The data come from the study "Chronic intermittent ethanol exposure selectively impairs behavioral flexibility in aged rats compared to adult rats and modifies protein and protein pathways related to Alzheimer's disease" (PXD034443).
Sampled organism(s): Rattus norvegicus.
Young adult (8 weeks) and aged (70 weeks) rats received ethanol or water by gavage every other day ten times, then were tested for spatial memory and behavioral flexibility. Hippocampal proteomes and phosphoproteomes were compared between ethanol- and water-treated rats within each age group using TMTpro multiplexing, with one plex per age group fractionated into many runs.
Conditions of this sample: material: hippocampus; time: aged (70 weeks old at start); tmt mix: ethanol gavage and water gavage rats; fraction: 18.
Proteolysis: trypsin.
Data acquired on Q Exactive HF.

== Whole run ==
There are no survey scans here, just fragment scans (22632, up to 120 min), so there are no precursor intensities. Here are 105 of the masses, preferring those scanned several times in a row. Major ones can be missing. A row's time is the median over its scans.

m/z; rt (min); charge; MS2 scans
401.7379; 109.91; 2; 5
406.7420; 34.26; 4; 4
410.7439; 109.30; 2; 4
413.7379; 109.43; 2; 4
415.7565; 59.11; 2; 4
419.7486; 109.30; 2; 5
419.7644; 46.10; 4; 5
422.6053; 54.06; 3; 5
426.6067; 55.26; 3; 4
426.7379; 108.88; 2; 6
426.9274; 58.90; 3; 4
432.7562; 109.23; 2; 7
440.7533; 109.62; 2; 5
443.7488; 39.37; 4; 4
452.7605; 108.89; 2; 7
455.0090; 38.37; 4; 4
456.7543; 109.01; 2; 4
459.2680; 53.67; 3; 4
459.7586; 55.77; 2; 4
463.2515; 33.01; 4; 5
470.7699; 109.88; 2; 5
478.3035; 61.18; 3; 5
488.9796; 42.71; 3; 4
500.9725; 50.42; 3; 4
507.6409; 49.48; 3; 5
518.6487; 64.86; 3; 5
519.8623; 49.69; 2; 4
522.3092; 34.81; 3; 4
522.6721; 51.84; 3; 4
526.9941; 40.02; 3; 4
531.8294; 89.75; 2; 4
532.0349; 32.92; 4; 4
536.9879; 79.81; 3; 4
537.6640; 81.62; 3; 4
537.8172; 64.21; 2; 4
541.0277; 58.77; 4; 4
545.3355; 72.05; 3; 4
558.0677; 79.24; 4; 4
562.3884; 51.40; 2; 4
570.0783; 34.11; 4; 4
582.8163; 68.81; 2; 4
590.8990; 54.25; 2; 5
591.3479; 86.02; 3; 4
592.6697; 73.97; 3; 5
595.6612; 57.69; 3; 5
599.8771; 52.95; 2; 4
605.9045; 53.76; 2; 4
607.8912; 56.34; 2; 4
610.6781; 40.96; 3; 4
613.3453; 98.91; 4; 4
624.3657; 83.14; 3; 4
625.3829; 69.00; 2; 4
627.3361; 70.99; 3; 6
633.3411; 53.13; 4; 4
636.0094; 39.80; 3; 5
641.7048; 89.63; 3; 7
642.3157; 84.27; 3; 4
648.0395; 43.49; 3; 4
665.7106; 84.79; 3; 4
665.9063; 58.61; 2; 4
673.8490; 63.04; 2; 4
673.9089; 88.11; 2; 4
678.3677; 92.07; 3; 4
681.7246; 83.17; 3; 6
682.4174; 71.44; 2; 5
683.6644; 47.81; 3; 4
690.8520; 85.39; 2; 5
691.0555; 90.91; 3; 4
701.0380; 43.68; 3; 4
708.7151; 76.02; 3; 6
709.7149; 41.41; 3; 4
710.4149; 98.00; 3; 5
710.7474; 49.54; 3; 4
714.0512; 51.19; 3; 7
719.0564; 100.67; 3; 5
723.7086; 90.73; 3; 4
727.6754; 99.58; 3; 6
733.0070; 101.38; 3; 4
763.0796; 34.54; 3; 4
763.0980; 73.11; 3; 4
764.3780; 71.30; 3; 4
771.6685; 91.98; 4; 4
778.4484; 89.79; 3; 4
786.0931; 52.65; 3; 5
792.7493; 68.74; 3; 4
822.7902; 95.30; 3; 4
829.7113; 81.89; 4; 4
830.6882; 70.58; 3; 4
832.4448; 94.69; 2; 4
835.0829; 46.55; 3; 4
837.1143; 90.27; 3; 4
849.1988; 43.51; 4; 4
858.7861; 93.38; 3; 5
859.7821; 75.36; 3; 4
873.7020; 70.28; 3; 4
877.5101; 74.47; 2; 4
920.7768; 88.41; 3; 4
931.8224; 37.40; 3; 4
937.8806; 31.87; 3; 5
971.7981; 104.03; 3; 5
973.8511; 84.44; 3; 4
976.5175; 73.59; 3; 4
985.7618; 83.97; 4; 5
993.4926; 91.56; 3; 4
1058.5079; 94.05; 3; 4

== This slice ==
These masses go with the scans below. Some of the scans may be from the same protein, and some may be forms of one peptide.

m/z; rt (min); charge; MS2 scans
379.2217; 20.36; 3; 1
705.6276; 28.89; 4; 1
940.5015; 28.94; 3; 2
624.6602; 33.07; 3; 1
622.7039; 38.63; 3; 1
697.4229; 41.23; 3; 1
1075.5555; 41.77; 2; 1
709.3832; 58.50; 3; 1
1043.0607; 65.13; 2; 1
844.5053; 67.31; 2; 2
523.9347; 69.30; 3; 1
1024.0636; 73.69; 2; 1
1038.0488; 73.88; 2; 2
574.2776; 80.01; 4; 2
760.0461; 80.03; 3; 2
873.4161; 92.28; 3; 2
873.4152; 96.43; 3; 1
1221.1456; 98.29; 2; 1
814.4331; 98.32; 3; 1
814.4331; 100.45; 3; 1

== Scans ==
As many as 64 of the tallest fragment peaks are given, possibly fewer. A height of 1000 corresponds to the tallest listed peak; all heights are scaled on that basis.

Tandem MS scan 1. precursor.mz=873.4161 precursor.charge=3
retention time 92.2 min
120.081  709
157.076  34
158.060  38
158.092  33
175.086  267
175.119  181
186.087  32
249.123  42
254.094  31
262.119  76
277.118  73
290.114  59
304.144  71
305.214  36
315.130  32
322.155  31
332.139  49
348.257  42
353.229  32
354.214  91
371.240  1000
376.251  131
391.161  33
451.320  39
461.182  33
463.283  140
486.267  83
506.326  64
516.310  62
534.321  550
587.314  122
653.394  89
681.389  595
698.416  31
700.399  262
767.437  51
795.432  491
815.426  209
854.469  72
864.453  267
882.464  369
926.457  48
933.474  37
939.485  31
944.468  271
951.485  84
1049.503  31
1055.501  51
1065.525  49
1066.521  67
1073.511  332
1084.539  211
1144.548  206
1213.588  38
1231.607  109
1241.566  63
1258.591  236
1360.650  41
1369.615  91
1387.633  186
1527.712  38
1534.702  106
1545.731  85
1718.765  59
Potential peptides: {"(+304.21)-ASAFNSW(+15.99)FENAEEDLTDPVR": "probable, 90%"}
Protein: Spectrin alpha chain, non-erythrocytic 1 (Sptan1, P16086)
Peak identities:
175.119  y1 +R
371.240  y3 +PV
486.267  y4 +D
587.314  y5 +T
700.399  y6 +L
815.426  y7 +D
944.468  y8 +E
1073.511  y9 +E
1144.548  y10 +A
1258.591  y11 +N
1387.633  y12 +E
1534.702  y13 +F
376.251  b1 +(+304.21)-A
463.283  b2 +S
534.321  b3 +A
681.389  b4 +F
795.432  b5 +N
882.464  b6 +S
1084.539  b7 +W(+15.99)
1231.607  b8 +F
1360.650  b9 +E
1545.731  b11 +NA
158.092  y1-NH3
353.229  y3-H2O
354.214  y3-NH3
926.457  y8-H2O
1055.501  y9-H2O
1241.566  y11-NH3
1369.615  y12-H2O
1718.765  y14-H2O
516.310  b3-H2O
864.453  b6-H2O
1066.521  b7-H2O
1213.588  b8-H2O
1527.712  b11-H2O
348.257  a1
506.326  a3
653.394  a4
767.437  a5
854.469  a6
186.087  internal NA
249.123  internal FE-CO
262.119  internal FN
277.118  internal FE
290.114  internal SW(+15.99)
315.130  internal ENA
391.161  internal FEN
120.081  imm. F
305.214  whole tag

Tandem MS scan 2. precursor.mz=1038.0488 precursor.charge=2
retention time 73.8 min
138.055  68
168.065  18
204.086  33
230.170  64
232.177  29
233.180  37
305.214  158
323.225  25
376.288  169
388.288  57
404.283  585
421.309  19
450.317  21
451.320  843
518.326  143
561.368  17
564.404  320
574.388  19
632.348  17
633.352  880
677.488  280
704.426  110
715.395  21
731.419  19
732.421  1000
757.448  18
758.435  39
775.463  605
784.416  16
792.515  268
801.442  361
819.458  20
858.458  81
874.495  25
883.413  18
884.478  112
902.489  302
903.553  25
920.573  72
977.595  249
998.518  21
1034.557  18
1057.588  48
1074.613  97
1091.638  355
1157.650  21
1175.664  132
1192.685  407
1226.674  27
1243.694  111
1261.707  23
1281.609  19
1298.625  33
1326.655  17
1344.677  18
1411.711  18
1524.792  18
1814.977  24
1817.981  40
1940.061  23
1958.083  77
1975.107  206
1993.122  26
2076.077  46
Potential peptides: {"(+304.21)-VNDVC(+47.98)TNGQDLIK(+304.21)": "probable, 90%"}
Protein: Spectrin alpha chain, non-erythrocytic 1 (Sptan1, P16086)
Peak identities:
451.320  y1 +K(+304.21)
564.404  y2 +I
677.488  y3 +L
792.515  y4 +D
920.573  y5 +Q
977.595  y6 +G
1091.638  y7 +N
1192.685  y8 +T
404.283  b1 +(+304.21)-V
518.326  b2 +N
633.352  b3 +D
732.421  b4 +V
883.413  b5 +C(+47.98)
903.553  y5-NH3
1074.613  y7-NH3
1175.664  y8-NH3
1326.655  y9-NH3
715.395  b4-NH3
376.288  a1
704.426  a4
305.214  whole tag

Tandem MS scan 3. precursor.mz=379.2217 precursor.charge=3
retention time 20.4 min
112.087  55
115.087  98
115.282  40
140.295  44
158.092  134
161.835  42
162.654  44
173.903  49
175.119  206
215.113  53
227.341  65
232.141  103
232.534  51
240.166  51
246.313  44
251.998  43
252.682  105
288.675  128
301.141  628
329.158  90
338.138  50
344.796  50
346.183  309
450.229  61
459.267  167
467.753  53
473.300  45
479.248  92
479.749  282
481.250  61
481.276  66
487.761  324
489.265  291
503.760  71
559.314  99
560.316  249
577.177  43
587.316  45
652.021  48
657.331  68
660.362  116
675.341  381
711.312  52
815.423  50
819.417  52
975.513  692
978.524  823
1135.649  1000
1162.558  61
Potential peptides: {"(+304.21)-RDTINGR": "secure, 99%"}
Protein: Spectrin alpha chain, non-erythrocytic 1 (Sptan1, P16086)
Peak identities:
175.119  y1 +R
232.141  y2 +G
346.183  y3 +N
459.267  y4 +I
560.316  y5 +T
675.341  y6 +D
288.675  b2^2+ +(+304.21)-RD
481.276  b6^2+
158.092  y1-NH3
215.113  y2-NH3
329.158  y3-NH3
657.331  y6-H2O
559.314  b2-NH3
660.362  b3-NH3
1135.649  p
112.087  imm. R-NH3

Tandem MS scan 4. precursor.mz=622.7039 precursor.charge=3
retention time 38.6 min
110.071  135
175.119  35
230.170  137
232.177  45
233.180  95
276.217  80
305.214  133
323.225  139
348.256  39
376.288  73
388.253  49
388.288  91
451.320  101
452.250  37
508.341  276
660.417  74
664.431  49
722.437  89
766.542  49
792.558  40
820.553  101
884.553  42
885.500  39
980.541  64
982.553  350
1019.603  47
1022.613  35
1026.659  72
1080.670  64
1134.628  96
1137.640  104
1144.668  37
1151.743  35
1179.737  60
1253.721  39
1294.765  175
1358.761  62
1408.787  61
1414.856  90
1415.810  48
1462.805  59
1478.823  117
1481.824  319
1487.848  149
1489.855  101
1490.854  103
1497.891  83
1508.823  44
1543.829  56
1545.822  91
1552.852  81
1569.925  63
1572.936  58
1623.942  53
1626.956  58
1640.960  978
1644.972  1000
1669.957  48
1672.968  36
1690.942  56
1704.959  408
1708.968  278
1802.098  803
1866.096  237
Potential peptides: {"(+304.21)-M(+15.99)K(+304.21)PYVDGK(+304.21)": "probable, 90%"}
Protein: Spectrin alpha chain, non-erythrocytic 1 (Sptan1, P16086)
Peak identities:
451.320  y1 +K(+304.21)
508.341  y2 +G
722.437  y4 +VD
885.500  y5 +Y
982.553  y6 +P
1414.856  y7 +K(+304.21)
452.250  b1 +(+304.21)-M(+15.99)
884.553  b2 +K(+304.21)
1144.668  b4 +PY
1358.761  b6 +VD
820.553  b2-CH4SO
1080.670  b4-CH4SO
1179.737  b5-CH4SO
1294.765  b6-CH4SO
1866.096  p
305.214  whole tag

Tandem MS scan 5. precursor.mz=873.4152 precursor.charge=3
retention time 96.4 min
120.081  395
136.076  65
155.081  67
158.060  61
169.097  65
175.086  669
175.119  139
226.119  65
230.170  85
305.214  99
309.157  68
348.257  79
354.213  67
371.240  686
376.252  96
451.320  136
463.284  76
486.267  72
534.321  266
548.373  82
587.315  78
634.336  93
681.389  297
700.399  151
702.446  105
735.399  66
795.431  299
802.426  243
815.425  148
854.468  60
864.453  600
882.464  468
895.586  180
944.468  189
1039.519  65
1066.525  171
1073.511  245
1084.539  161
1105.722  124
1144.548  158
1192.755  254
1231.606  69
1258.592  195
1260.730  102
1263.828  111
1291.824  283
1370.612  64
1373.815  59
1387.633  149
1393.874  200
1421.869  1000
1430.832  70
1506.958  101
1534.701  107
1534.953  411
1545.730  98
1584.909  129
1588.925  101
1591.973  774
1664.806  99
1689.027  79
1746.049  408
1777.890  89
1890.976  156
The same precursor as scan 1, but 4 min later. Shared peaks include scan 1's y6, y7, y8, y9, y10, y11, y12 and y13.
Potential peptides: {"(+304.21)-ASAFNSW(+15.99)FENAEEDLTDPVR": "probable, 90%"}
Protein: Spectrin alpha chain, non-erythrocytic 1 (Sptan1, P16086)
Peak identities:
175.119  y1 +R
371.240  y3 +PV
486.267  y4 +D
587.315  y5 +T
700.399  y6 +L
815.425  y7 +D
944.468  y8 +E
1073.511  y9 +E
1144.548  y10 +A
1258.592  y11 +N
1387.633  y12 +E
1534.701  y13 +F
376.252  b1 +(+304.21)-A
463.284  b2 +S
534.321  b3 +A
681.389  b4 +F
795.431  b5 +N
882.464  b6 +S
1084.539  b7 +W(+15.99)
1231.606  b8 +F
1545.730  b11 +ENA
354.213  y3-NH3
1370.612  y12-NH3
864.453  b6-H2O
1066.525  b7-H2O
348.257  a1
854.468  a6
120.081  imm. F
305.214  whole tag

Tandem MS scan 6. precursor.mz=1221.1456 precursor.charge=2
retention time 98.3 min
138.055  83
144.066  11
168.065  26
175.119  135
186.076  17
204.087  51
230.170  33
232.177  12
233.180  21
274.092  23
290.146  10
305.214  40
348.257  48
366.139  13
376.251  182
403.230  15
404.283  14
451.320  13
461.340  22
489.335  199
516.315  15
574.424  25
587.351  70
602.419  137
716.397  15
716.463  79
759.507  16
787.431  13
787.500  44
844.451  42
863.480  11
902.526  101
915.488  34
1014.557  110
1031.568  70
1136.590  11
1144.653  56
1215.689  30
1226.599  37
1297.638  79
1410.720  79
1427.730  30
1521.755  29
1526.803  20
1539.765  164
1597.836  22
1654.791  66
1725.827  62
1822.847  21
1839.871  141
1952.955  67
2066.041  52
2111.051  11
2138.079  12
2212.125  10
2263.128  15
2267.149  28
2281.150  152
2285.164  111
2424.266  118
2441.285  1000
Potential peptides: {"(+304.21)-ALINADELAN(-17.03)DVAGAEALLDR": "favoured, 75%"}
Protein: Spectrin alpha chain, non-erythrocytic 1 (Sptan1, P16086), if the peptide is right
Peak identities:
175.119  y1 +R
290.146  y2 +D
403.230  y3 +L
516.315  y4 +L
587.351  y5 +A
716.397  y6 +E
787.431  y7 +A
844.451  y8 +G
915.488  y9 +A
1014.557  y10 +V
1226.599  y12 +N(-17.03)D
1297.638  y13 +A
1410.720  y14 +L
1539.765  y15 +E
1654.791  y16 +D
1725.827  y17 +A
1839.871  y18 +N
1952.955  y19 +I
2066.041  y20 +L
376.251  b1 +(+304.21)-A
489.335  b2 +L
602.419  b3 +I
716.463  b4 +N
787.500  b5 +A
902.526  b6 +D
1031.568  b7 +E
1144.653  b8 +L
1215.689  b9 +A
1427.730  b11 +N(-17.03)D
1526.803  b12 +V
1597.836  b13 +A
1521.755  y15-H2O
1822.847  y18-NH3
348.257  a1
461.340  a2
574.424  a3
759.507  a5
2441.285  p
305.214  whole tag

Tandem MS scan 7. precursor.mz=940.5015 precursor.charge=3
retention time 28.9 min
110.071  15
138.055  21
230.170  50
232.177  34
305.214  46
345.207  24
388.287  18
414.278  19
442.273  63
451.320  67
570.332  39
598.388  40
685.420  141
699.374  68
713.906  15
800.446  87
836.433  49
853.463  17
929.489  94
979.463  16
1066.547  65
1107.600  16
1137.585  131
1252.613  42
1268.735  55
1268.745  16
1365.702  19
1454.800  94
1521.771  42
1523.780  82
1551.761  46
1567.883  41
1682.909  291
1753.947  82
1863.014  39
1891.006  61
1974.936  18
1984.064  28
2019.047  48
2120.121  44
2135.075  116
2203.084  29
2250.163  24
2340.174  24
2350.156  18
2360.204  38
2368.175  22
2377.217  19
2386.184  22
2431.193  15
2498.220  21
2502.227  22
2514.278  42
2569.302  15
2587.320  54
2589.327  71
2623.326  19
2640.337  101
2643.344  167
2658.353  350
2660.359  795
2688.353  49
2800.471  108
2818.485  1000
Potential peptides: {"(+304.21)-HQEHK(+304.21)GEIDAHEDSFK(+304.21)": "secure, 99%"}
Protein: Spectrin alpha chain, non-erythrocytic 1 (Sptan1, P16086)
Peak identities:
451.320  y1 +K(+304.21)
598.388  y2 +F
685.420  y3 +S
800.446  y4 +D
929.489  y5 +E
1066.547  y6 +H
1137.585  y7 +A
1252.613  y8 +D
1365.702  y9 +I
1551.761  y11 +GE
1984.064  y12 +K(+304.21)
2250.163  y14 +EH
442.273  b1 +(+304.21)-H
570.332  b2 +Q
699.374  b3 +E
836.433  b4 +H
1268.735  b5 +K(+304.21)
1454.800  b7 +GE
1567.883  b8 +I
1682.909  b9 +D
1753.947  b10 +A
1891.006  b11 +H
2135.075  b13 +ED
2360.204  y15-H2O
414.278  a1
1863.014  a11
110.071  imm. H
305.214  whole tag

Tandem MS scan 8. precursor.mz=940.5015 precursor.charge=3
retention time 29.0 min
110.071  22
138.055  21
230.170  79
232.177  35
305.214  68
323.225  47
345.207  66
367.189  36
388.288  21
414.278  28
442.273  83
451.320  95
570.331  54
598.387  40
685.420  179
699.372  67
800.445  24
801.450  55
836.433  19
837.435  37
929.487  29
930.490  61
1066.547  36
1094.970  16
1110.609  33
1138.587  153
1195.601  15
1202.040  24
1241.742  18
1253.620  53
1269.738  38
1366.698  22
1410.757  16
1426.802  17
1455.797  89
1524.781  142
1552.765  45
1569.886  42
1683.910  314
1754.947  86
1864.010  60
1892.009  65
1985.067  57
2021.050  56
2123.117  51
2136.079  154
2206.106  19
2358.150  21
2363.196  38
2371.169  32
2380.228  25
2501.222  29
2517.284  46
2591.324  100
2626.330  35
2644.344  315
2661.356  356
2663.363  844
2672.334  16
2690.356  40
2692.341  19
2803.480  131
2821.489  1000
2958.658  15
Same precursor as scan 7 and at about the same time. The peaks in common include that scan's b3, b4, y1, y2, y3, y4, y5 and y6.
Potential peptides: {"(+304.21)-HQEHK(+304.21)GEIDAHEDSFK(+304.21)": "probable, 90%"}
Protein: Spectrin alpha chain, non-erythrocytic 1 (Sptan1, P16086)
Peak identities:
451.320  y1 +K(+304.21)
598.387  y2 +F
685.420  y3 +S
800.445  y4 +D
929.487  y5 +E
1066.547  y6 +H
442.273  b1 +(+304.21)-H
570.331  b2 +Q
699.372  b3 +E
836.433  b4 +H
414.278  a1
110.071  imm. H
305.214  whole tag

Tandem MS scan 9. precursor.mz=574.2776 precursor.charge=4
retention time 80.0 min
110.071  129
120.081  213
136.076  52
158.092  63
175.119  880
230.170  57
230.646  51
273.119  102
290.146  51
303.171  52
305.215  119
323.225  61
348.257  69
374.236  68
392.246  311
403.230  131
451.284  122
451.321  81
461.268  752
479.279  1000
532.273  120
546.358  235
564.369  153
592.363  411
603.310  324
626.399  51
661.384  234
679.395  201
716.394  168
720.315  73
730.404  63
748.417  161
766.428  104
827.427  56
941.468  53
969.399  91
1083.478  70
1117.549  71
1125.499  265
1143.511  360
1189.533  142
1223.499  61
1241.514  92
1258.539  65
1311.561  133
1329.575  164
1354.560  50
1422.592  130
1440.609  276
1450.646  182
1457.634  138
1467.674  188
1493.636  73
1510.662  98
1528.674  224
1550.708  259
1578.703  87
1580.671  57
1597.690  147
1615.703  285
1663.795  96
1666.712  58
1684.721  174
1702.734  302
Potential peptides: {"(+304.21)-SSLSSAQADFNQLAELDR plus a calcium ion in place of two protons (+37.947 Da), site not determined": "probable, 90%"}
Protein: Spectrin alpha chain, non-erythrocytic 1 (Sptan1, P16086)
Peak identities:
175.119  y1 +R
290.146  y2 +D
403.230  y3 +L
532.273  y4 +E
603.310  y5 +A
716.394  y6 +L
1258.539  y10
1329.575  y11 +A
1457.634  y12 +Q
1528.674  y13 +A
1615.703  y14 +S
1702.734  y15 +S
392.246  b1 +(+304.21)-S
479.279  b2 +S
592.363  b3 +L
679.395  b4 +S
766.428  b5 +S
1189.533  b9
1450.646  b11 +FN
1578.703  b12 +Q
158.092  y1-NH3
273.119  y2-NH3
827.427  y7-NH3
941.468  y8-NH3
1241.514  y10-NH3
1311.561  y11-H2O
1440.609  y12-NH3
720.315  y12-H2O^2+
1510.662  y13-H2O
1597.690  y14-H2O
1684.721  y15-H2O
461.268  b2-H2O
661.384  b4-H2O
748.417  b5-H2O
451.284  a2
564.369  a3
1550.708  a12
120.081  imm. F
305.215  whole tag

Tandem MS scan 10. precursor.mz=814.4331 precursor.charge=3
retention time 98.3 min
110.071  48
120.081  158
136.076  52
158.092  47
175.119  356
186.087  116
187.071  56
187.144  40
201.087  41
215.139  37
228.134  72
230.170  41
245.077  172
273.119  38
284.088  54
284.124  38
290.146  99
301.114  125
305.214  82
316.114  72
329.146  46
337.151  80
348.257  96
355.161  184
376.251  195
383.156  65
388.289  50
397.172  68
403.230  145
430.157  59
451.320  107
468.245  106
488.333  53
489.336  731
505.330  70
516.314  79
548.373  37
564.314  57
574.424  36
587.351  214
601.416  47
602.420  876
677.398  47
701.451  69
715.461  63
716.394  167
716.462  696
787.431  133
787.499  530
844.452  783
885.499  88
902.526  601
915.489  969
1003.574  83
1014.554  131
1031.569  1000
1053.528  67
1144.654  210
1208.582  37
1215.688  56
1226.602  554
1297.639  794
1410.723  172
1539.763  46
Potential peptides: {"(+304.21)-ALINADELAN(-17.03)DVAGAEALLDR": "favoured, 75%"}
Protein: Spectrin alpha chain, non-erythrocytic 1 (Sptan1, P16086), if the peptide is right
Peak identities:
175.119  y1 +R
290.146  y2 +D
403.230  y3 +L
516.314  y4 +L
587.351  y5 +A
716.394  y6 +E
787.431  y7 +A
844.452  y8 +G
915.489  y9 +A
1014.554  y10 +V
1226.602  y12 +N(-17.03)D
1297.639  y13 +A
1410.723  y14 +L
1539.763  y15 +E
376.251  b1 +(+304.21)-A
489.336  b2 +L
602.420  b3 +I
716.462  b4 +N
787.499  b5 +A
902.526  b6 +D
1031.569  b7 +E
1144.654  b8 +L
1215.688  b9 +A
158.092  y1-NH3
273.119  y2-NH3
1208.582  y12-H2O
885.499  b6-NH3
348.257  a1
574.424  a3
1003.574  a7
186.087  internal NA
187.071  internal AD
201.087  internal AE
228.134  internal IN
245.077  internal DE
284.088  internal AN(-17.03)D
301.114  internal NAD
316.114  internal ADE
329.146  internal AGAE
383.156  internal AN(-17.03)DV
397.172  internal LAN(-17.03)D
430.157  internal NADE
305.214  whole tag

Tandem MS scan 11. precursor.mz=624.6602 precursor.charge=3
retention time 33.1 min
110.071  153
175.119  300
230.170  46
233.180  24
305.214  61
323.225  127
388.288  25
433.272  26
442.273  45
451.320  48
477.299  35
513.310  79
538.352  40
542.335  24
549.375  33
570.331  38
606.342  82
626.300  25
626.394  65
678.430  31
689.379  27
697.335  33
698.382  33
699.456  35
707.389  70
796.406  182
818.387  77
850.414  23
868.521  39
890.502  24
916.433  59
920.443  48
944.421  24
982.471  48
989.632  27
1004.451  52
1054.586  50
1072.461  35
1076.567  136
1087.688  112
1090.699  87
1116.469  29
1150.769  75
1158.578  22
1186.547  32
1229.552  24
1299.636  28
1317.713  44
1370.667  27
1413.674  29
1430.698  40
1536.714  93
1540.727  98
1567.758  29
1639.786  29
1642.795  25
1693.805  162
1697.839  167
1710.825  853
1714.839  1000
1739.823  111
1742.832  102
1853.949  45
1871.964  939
Potential peptides: {"(+304.21)-HALLEADVAAHQDR plus a sodium ion in place of a proton (+21.982 Da), site not determined": "probable, 90%"}
Protein: Spectrin alpha chain, non-erythrocytic 1 (Sptan1, P16086)
Peak identities:
175.119  y1 +R
626.300  y5
697.335  y6 +A
796.406  y7 +V
982.471  y9 +AD
1430.698  y13
442.273  b1 +(+304.21)-H
513.310  b2 +A
626.394  b3 +L
890.502  b5 +LE(+21.98)
1076.567  b7 +AD
1317.713  b10 +VAA
1697.839  b13 +HQD
1116.469  y10-NH3
1229.552  y11-NH3
1413.674  y13-NH3
1871.964  p
110.071  imm. H
305.214  whole tag

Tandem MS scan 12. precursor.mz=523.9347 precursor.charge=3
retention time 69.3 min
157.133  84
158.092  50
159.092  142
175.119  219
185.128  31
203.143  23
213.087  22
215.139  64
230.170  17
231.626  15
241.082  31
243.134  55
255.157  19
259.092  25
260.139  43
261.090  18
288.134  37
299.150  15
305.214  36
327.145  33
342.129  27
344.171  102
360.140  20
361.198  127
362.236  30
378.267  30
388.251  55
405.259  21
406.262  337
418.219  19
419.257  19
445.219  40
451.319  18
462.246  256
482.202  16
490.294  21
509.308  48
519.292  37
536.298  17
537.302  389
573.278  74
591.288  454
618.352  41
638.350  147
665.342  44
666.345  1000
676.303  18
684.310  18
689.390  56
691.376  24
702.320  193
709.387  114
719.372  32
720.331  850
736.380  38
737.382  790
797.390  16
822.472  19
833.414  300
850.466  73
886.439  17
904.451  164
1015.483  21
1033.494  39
Potential peptides: {"(+304.21)-TMEALEETWR": "secure, 99%"}
Protein: Spectrin alpha chain, non-erythrocytic 1 (Sptan1, P16086)
Peak identities:
175.119  y1 +R
361.198  y2 +W
462.246  y3 +T
231.626  y3^2+
591.288  y4 +E
720.331  y5 +E
833.414  y6 +L
904.451  y7 +A
1033.494  y8 +E
406.262  b1 +(+304.21)-T
537.302  b2 +M
666.345  b3 +E
737.382  b4 +A
850.466  b5 +L
158.092  y1-NH3
344.171  y2-NH3
445.219  y3-NH3
573.278  y4-H2O
702.320  y5-H2O
886.439  y7-H2O
1015.483  y8-H2O
519.292  b2-H2O
719.372  b4-H2O
378.267  a1
509.308  a2
638.350  a3
709.387  a4
822.472  a5
157.133  internal AL-CO
185.128  internal AL
215.139  internal LE-CO
241.082  internal EE-H2O
243.134  internal LE
259.092  internal EE
260.139  internal TW-CO
261.090  internal ME
288.134  internal TW
342.129  internal EET-H2O
360.140  internal EET
159.092  imm. W
305.214  whole tag

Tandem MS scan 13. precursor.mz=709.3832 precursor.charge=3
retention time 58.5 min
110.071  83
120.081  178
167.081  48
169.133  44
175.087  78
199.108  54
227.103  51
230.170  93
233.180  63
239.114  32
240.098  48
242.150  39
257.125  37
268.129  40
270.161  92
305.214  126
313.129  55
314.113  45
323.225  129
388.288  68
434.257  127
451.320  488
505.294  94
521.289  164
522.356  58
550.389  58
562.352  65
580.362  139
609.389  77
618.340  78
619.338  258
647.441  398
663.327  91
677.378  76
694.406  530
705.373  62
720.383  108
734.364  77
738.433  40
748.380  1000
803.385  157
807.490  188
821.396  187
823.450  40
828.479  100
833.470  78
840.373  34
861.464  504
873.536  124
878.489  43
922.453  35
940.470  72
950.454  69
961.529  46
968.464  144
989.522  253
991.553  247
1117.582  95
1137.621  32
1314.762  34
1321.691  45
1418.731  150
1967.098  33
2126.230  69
Potential peptides: {"(+304.21)-EANELQQW(+15.99)INEK(+304.21)": "probable, 90%"}
Protein: Spectrin alpha chain, non-erythrocytic 1 (Sptan1, P16086)
Peak identities:
451.320  y1 +K(+304.21)
580.362  y2 +E
694.406  y3 +N
807.490  y4 +I
1137.621  y6 +QW(+15.99)
434.257  b1 +(+304.21)-E
505.294  b2 +A
619.338  b3 +N
748.380  b4 +E
861.464  b5 +L
989.522  b6 +Q
1117.582  b7 +Q
562.352  y2-H2O
677.378  y3-NH3
991.553  y5-H2O
720.383  a4
833.470  a5
961.529  a6
242.150  internal LQ
257.125  internal QQ
305.214  whole tag

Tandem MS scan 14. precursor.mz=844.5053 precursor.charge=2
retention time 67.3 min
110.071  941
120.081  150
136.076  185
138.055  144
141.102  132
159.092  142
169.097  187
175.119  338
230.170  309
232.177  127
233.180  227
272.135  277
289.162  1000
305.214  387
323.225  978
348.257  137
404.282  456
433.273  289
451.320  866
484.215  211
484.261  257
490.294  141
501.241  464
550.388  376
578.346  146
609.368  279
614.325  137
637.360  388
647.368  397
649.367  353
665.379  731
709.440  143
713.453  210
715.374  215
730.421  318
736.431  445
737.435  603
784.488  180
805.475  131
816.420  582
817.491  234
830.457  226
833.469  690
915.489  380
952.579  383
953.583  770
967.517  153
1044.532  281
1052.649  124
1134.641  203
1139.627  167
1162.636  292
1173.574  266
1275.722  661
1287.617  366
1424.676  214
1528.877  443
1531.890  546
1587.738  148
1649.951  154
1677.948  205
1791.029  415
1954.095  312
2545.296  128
Potential peptides: {"(+304.21)-QGFVPAAYVK(+304.21)": "secure, 99%"}
Protein: Spectrin alpha chain, non-erythrocytic 1 (Sptan1, P16086)
Peak identities:
451.320  y1 +K(+304.21)
550.388  y2 +V
713.453  y3 +Y
784.488  y4 +A
952.579  y6 +PA
433.273  b1 +(+304.21)-Q
490.294  b2 +G
637.360  b3 +F
736.431  b4 +V
609.368  a3
120.081  imm. F
136.076  imm. Y
305.214  whole tag

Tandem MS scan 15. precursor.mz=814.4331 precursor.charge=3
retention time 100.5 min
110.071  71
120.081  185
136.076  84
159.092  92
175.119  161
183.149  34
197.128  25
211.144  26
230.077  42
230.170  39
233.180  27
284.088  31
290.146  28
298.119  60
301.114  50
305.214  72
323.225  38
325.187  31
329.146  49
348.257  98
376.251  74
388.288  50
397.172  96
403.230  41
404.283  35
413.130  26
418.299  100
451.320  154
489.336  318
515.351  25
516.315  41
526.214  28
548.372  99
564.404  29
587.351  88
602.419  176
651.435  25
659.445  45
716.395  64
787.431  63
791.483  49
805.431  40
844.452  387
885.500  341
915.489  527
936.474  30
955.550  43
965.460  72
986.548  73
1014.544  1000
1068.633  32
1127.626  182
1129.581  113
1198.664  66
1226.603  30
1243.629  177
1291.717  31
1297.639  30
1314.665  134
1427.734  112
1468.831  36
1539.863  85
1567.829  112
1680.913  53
Potential peptides: {"(+304.21)-ALIN(-17.03)ADELANDVAGAEALLDR": "favoured, 70%"}
Protein: Spectrin alpha chain, non-erythrocytic 1 (Sptan1, P16086), if the peptide is right
Peak identities:
175.119  y1 +R
290.146  y2 +D
403.230  y3 +L
516.315  y4 +L
587.351  y5 +A
716.395  y6 +E
787.431  y7 +A
844.452  y8 +G
915.489  y9 +A
1129.581  y11 +DV
1243.629  y12 +N
1314.665  y13 +A
376.251  b1 +(+304.21)-A
489.336  b2 +L
602.419  b3 +I
885.500  b6 +N(-17.03)AD
1014.544  b7 +E
1127.626  b8 +L
1198.664  b9 +A
1427.734  b11 +ND
1226.603  y12-NH3
1297.639  y13-NH3
348.257  a1
986.548  a7
230.077  internal ND
284.088  internal N(-17.03)AD
301.114  internal AND
329.146  internal NDV
397.172  internal IN(-17.03)AD
413.130  internal N(-17.03)ADE
305.214  whole tag

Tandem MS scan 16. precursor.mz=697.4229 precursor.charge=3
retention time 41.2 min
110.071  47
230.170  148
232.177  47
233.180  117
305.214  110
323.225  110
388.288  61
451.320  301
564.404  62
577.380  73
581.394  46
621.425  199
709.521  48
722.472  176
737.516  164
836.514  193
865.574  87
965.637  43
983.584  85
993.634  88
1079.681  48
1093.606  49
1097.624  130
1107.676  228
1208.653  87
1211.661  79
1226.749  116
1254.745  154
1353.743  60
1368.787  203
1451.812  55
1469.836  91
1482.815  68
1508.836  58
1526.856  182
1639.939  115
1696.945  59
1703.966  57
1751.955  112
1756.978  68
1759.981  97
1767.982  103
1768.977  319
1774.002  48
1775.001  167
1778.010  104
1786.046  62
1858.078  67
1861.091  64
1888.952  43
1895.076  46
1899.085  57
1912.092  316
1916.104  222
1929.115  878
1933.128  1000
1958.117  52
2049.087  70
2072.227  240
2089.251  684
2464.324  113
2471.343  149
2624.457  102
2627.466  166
Potential peptides: {"(+304.21)-K(+304.21)QQNFNTGIK(+304.21)": "secure, 99%"}
Protein: Spectrin alpha chain, non-erythrocytic 1 (Sptan1, P16086)
Peak identities:
451.320  y1 +K(+304.21)
564.404  y2 +I
621.425  y3 +G
722.472  y4 +T
836.514  y5 +N
983.584  y6 +F
1097.624  y7 +N
1353.743  y9 +QQ
737.516  b1 +(+304.21)-K(+304.21)
865.574  b2 +Q
993.634  b3 +Q
1107.676  b4 +N
1254.745  b5 +F
1368.787  b6 +N
1469.836  b7 +T
1526.856  b8 +G
1639.939  b9 +I
1208.653  y8-NH3
1451.812  b7-H2O
1508.836  b8-H2O
709.521  a1
965.637  a3
1079.681  a4
1226.749  a5
305.214  whole tag

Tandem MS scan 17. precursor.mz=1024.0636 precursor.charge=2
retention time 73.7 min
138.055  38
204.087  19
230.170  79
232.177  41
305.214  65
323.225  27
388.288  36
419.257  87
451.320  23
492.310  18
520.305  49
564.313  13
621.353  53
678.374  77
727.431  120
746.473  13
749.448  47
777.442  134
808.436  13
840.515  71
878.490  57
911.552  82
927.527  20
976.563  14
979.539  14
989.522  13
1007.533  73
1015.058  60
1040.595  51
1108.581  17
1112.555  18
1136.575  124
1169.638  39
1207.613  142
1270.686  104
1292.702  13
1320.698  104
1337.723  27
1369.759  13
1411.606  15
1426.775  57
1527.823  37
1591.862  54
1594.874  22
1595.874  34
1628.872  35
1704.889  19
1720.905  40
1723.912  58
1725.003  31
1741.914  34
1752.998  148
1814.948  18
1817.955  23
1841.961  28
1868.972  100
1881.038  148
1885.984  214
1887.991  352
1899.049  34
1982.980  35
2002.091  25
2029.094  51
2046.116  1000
Potential peptides: {"(+304.21)-NTTGVTEEALK(+304.21)EF": "secure, 99%"}
Protein: Spectrin alpha chain, non-erythrocytic 1 (Sptan1, P16086)
Peak identities:
727.431  y3 +K(+304.21)EF
840.515  y4 +L
911.552  y5 +A
1040.595  y6 +E
1169.638  y7 +E
1270.686  y8 +T
1369.759  y9 +V
1426.775  y10 +G
1527.823  y11 +T
1628.872  y12 +T
419.257  b1 +(+304.21)-N
520.305  b2 +T
621.353  b3 +T
678.374  b4 +G
777.442  b5 +V
878.490  b6 +T
1007.533  b7 +E
1136.575  b8 +E
1207.613  b9 +A
1320.698  b10 +L
1752.998  b11 +K(+304.21)
989.522  b7-H2O
492.310  a2
749.448  a5
979.539  a7
1108.581  a8
1292.702  a10
1725.003  a11
1015.058  p-H2O^2+
746.473  internal EALK(+304.21)
305.214  whole tag

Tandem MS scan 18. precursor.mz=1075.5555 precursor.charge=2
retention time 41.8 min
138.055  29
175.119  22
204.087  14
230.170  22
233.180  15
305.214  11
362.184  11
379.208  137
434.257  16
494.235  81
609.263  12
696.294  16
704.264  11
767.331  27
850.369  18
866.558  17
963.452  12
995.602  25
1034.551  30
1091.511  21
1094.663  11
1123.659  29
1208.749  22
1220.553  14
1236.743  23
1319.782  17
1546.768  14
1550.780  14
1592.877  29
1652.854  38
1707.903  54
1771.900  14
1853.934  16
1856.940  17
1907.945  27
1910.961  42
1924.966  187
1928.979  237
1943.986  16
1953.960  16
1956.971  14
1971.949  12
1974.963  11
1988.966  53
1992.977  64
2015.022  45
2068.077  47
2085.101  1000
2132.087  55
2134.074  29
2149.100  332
Potential peptides: {"(+304.21)-EK(+304.21)EQLM(+15.99)ASDDFGR": "probable, 90%"}
Protein: Spectrin alpha chain, non-erythrocytic 1 (Sptan1, P16086)
Peak identities:
175.119  y1 +R
379.208  y3 +FG
494.235  y4 +D
609.263  y5 +D
696.294  y6 +S
767.331  y7 +A
434.257  b1 +(+304.21)-E
866.558  b2 +K(+304.21)
995.602  b3 +E
1123.659  b4 +Q
1236.743  b5 +L
1771.900  b10
362.184  y3-NH3
850.369  y8-CH4SO
963.452  y9-CH4SO
1091.511  y10-CH4SO
1220.553  y11-CH4SO
1652.854  y12-CH4SO
1319.782  b6-CH4SO
1592.877  b9-CH4SO
1707.903  b10-CH4SO
1208.749  a5
305.214  whole tag

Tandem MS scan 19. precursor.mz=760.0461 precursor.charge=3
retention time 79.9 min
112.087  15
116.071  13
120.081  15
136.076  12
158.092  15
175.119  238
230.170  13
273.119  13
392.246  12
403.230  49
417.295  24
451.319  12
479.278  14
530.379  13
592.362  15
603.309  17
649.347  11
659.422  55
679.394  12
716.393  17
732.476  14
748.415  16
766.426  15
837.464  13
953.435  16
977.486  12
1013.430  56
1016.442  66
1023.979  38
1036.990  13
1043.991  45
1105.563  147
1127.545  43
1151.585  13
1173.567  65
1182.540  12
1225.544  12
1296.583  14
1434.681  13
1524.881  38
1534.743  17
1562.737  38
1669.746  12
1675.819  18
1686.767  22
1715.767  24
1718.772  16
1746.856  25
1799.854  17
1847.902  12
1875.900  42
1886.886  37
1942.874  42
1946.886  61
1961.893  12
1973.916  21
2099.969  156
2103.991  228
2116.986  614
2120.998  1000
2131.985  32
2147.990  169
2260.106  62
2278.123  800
Compared with scan 9, this peptide measures about 15.96 Da lighter. The peaks in common include that scan's b2, b3, b4, b5, y1, y3, y5 and y6. Shifted by that mass: scan 9's b9 to 1173.567, b11 to 1434.681, b12 to 1562.737, y15 to 1686.767.
Potential peptides: {"(+304.21)-SSLSSAQADFNQLAELDR with a sodium ion in place of a proton (+21.982 Da) (unlocalised)": "probable, 90%"}
Protein: Spectrin alpha chain, non-erythrocytic 1 (Sptan1, P16086)
Peak identities:
175.119  y1 +R
403.230  y3 +LD
603.309  y5 +AE
716.393  y6 +L
1105.563  y9 +FNQ
1686.767  y15
1799.854  y16 +L
1886.886  y17 +S
392.246  b1 +(+304.21)-S
479.278  b2 +S
592.362  b3 +L
679.394  b4 +S
766.426  b5 +S
837.464  b6 +A
1173.567  b9 +QAD(+21.98)
1434.681  b11 +FN
1562.737  b12 +Q
1675.819  b13 +L
1746.856  b14 +A
1875.900  b15 +E
158.092  y1-NH3
273.119  y2-NH3
1225.544  y10-NH3
1296.583  y11-NH3
1669.746  y15-NH3
748.415  b5-H2O
1534.743  a12
1847.902  a15
2278.123  p
112.087  imm. R-NH3
120.081  imm. F

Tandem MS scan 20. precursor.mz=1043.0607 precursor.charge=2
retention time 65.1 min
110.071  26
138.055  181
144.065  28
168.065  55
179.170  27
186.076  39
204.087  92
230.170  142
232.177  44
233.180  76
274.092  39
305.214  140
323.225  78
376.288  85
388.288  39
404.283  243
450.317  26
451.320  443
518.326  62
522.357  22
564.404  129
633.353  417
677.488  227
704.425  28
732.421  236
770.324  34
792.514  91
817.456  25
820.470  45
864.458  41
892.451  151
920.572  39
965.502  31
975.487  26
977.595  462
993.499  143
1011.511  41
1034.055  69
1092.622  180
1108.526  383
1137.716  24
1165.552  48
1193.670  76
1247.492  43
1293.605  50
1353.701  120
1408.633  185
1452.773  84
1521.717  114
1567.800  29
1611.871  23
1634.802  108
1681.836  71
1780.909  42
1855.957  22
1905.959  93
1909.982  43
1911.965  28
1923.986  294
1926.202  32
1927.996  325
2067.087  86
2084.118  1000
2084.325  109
Relative to scan 2, this peptide measures about 10.02 Da heavier. Shared peaks include scan 2's b3, b4, y1, y2, y3, y4, y5 and y6.
Potential peptides: {"(+304.21)-VNDVC(+57.02)TN(+0.98)GQDLIK(+304.21)": "secure, 99%"}
Protein: Spectrin alpha chain, non-erythrocytic 1 (Sptan1, P16086)
Peak identities:
451.320  y1 +K(+304.21)
564.404  y2 +I
677.488  y3 +L
792.514  y4 +D
920.572  y5 +Q
977.595  y6 +G
1092.622  y7 +N(+0.98)
1193.670  y8 +T
1353.701  y9 +C(+57.02)
1452.773  y10 +V
1567.800  y11 +D
1681.836  y12 +N
404.283  b1 +(+304.21)-V
518.326  b2 +N
633.353  b3 +D
732.421  b4 +V
892.451  b5 +C(+57.02)
993.499  b6 +T
1108.526  b7 +N(+0.98)
1165.552  b8 +G
1293.605  b9 +Q
1408.633  b10 +D
1521.717  b11 +L
1634.802  b12 +I
975.487  b6-H2O
376.288  a1
704.425  a4
864.458  a5
965.502  a6
1034.055  p-H2O^2+
305.214  whole tag

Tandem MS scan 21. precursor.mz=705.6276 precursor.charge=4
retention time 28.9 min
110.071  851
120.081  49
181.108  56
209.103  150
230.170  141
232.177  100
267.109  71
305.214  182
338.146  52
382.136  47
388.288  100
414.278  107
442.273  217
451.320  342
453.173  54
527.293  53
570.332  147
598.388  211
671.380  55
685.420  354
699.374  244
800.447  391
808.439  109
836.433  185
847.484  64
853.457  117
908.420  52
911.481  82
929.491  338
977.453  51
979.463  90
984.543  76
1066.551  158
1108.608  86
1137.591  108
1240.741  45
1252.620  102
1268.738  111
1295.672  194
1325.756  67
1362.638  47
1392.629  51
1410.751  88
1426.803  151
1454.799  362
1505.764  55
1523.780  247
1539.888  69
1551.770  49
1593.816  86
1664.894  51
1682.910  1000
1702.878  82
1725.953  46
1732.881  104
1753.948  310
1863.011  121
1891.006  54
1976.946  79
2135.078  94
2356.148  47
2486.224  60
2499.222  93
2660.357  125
The same neutral mass as scan 7, in a different charge state and at about the same time. Shared peaks include that scan's y2, y3, y4, y5, y6, y7, y8 and y11.
Potential peptides: {"(+304.21)-HQEHK(+304.21)GEIDAHEDSFK(+304.21)": "secure, 99%"}
Protein: Spectrin alpha chain, non-erythrocytic 1 (Sptan1, P16086)
Peak identities:
451.320  y1 +K(+304.21)
598.388  y2 +F
685.420  y3 +S
800.447  y4 +D
929.491  y5 +E
1066.551  y6 +H
1137.591  y7 +A
1252.620  y8 +D
1551.770  y11 +GEI
442.273  b1 +(+304.21)-H
570.332  b2 +Q
699.374  b3 +E
836.433  b4 +H
1268.738  b5 +K(+304.21)
1325.756  b6 +G
1454.799  b7 +E
1682.910  b9 +ID
1753.948  b10 +A
1891.006  b11 +H
2135.078  b13 +ED
911.481  y5-H2O
1664.894  b9-H2O
414.278  a1
671.380  a3
808.439  a4
1240.741  a5
1426.803  a7
1725.953  a10
1863.011  a11
181.108  internal AH-CO
209.103  internal AH
267.109  internal EH
338.146  internal AHE
382.136  internal HED
453.173  internal DAHE
110.071  imm. H
120.081  imm. F
305.214  whole tag

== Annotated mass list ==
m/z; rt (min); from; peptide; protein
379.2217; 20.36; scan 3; (+304.21)-RDTINGR; Sptan1
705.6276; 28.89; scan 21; (+304.21)-HQEHK(+304.21)GEIDAHEDSFK(+304.21); Sptan1
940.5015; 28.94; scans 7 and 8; (+304.21)-HQEHK(+304.21)GEIDAHEDSFK(+304.21); Sptan1
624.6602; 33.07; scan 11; (+304.21)-HALLEADVAAHQDR + a sodium ion in place of a proton (+21.982 Da) (site open); Sptan1
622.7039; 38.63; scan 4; (+304.21)-M(+15.99)K(+304.21)PYVDGK(+304.21); Sptan1
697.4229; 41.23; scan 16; (+304.21)-K(+304.21)QQNFNTGIK(+304.21); Sptan1
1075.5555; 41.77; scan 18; (+304.21)-EK(+304.21)EQLM(+15.99)ASDDFGR; Sptan1
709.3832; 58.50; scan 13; (+304.21)-EANELQQW(+15.99)INEK(+304.21); Sptan1
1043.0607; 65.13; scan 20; (+304.21)-VNDVC(+57.02)TN(+0.98)GQDLIK(+304.21); Sptan1
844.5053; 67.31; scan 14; (+304.21)-QGFVPAAYVK(+304.21); Sptan1
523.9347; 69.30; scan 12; (+304.21)-TMEALEETWR; Sptan1
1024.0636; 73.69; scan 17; (+304.21)-NTTGVTEEALK(+304.21)EF; Sptan1
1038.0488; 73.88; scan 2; (+304.21)-VNDVC(+47.98)TNGQDLIK(+304.21); Sptan1
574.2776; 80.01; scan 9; (+304.21)-SSLSSAQADFNQLAELDR with a calcium ion in place of two protons (+37.947 Da) (unlocalised); Sptan1
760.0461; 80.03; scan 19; (+304.21)-SSLSSAQADFNQLAELDR + a sodium ion in place of a proton (+21.982 Da) (site open); Sptan1
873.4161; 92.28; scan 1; (+304.21)-ASAFNSW(+15.99)FENAEEDLTDPVR; Sptan1
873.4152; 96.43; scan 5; (+304.21)-ASAFNSW(+15.99)FENAEEDLTDPVR; Sptan1
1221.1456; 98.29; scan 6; (+304.21)-ALINADELAN(-17.03)DVAGAEALLDR (uncertain); Sptan1, if the peptide is right
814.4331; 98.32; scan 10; (+304.21)-ALINADELAN(-17.03)DVAGAEALLDR (uncertain); Sptan1, if the peptide is right
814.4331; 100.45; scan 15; (+304.21)-ALIN(-17.03)ADELANDVAGAEALLDR (uncertain); Sptan1, if the peptide is right

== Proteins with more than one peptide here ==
- Scans 1, 2, 3, 4, 5, 7, 8, 9, 11, 12, 13, 14, 16, 17, 18, 19, 20 and 21: 13 peptides of Spectrin alpha chain, non-erythrocytic 1 (Sptan1, P16086). These scans cover residues 273-285, 403-418, 720-733, 1013-1022, 1099-1110, 1659-1668, 1739-1745, 1926-1938, 2100-2119, 2138-2155, 2171-2180, 2316-2328 and 2445-2452 of its 2472 residues. Scans 6, 10 and 15 may belong here too.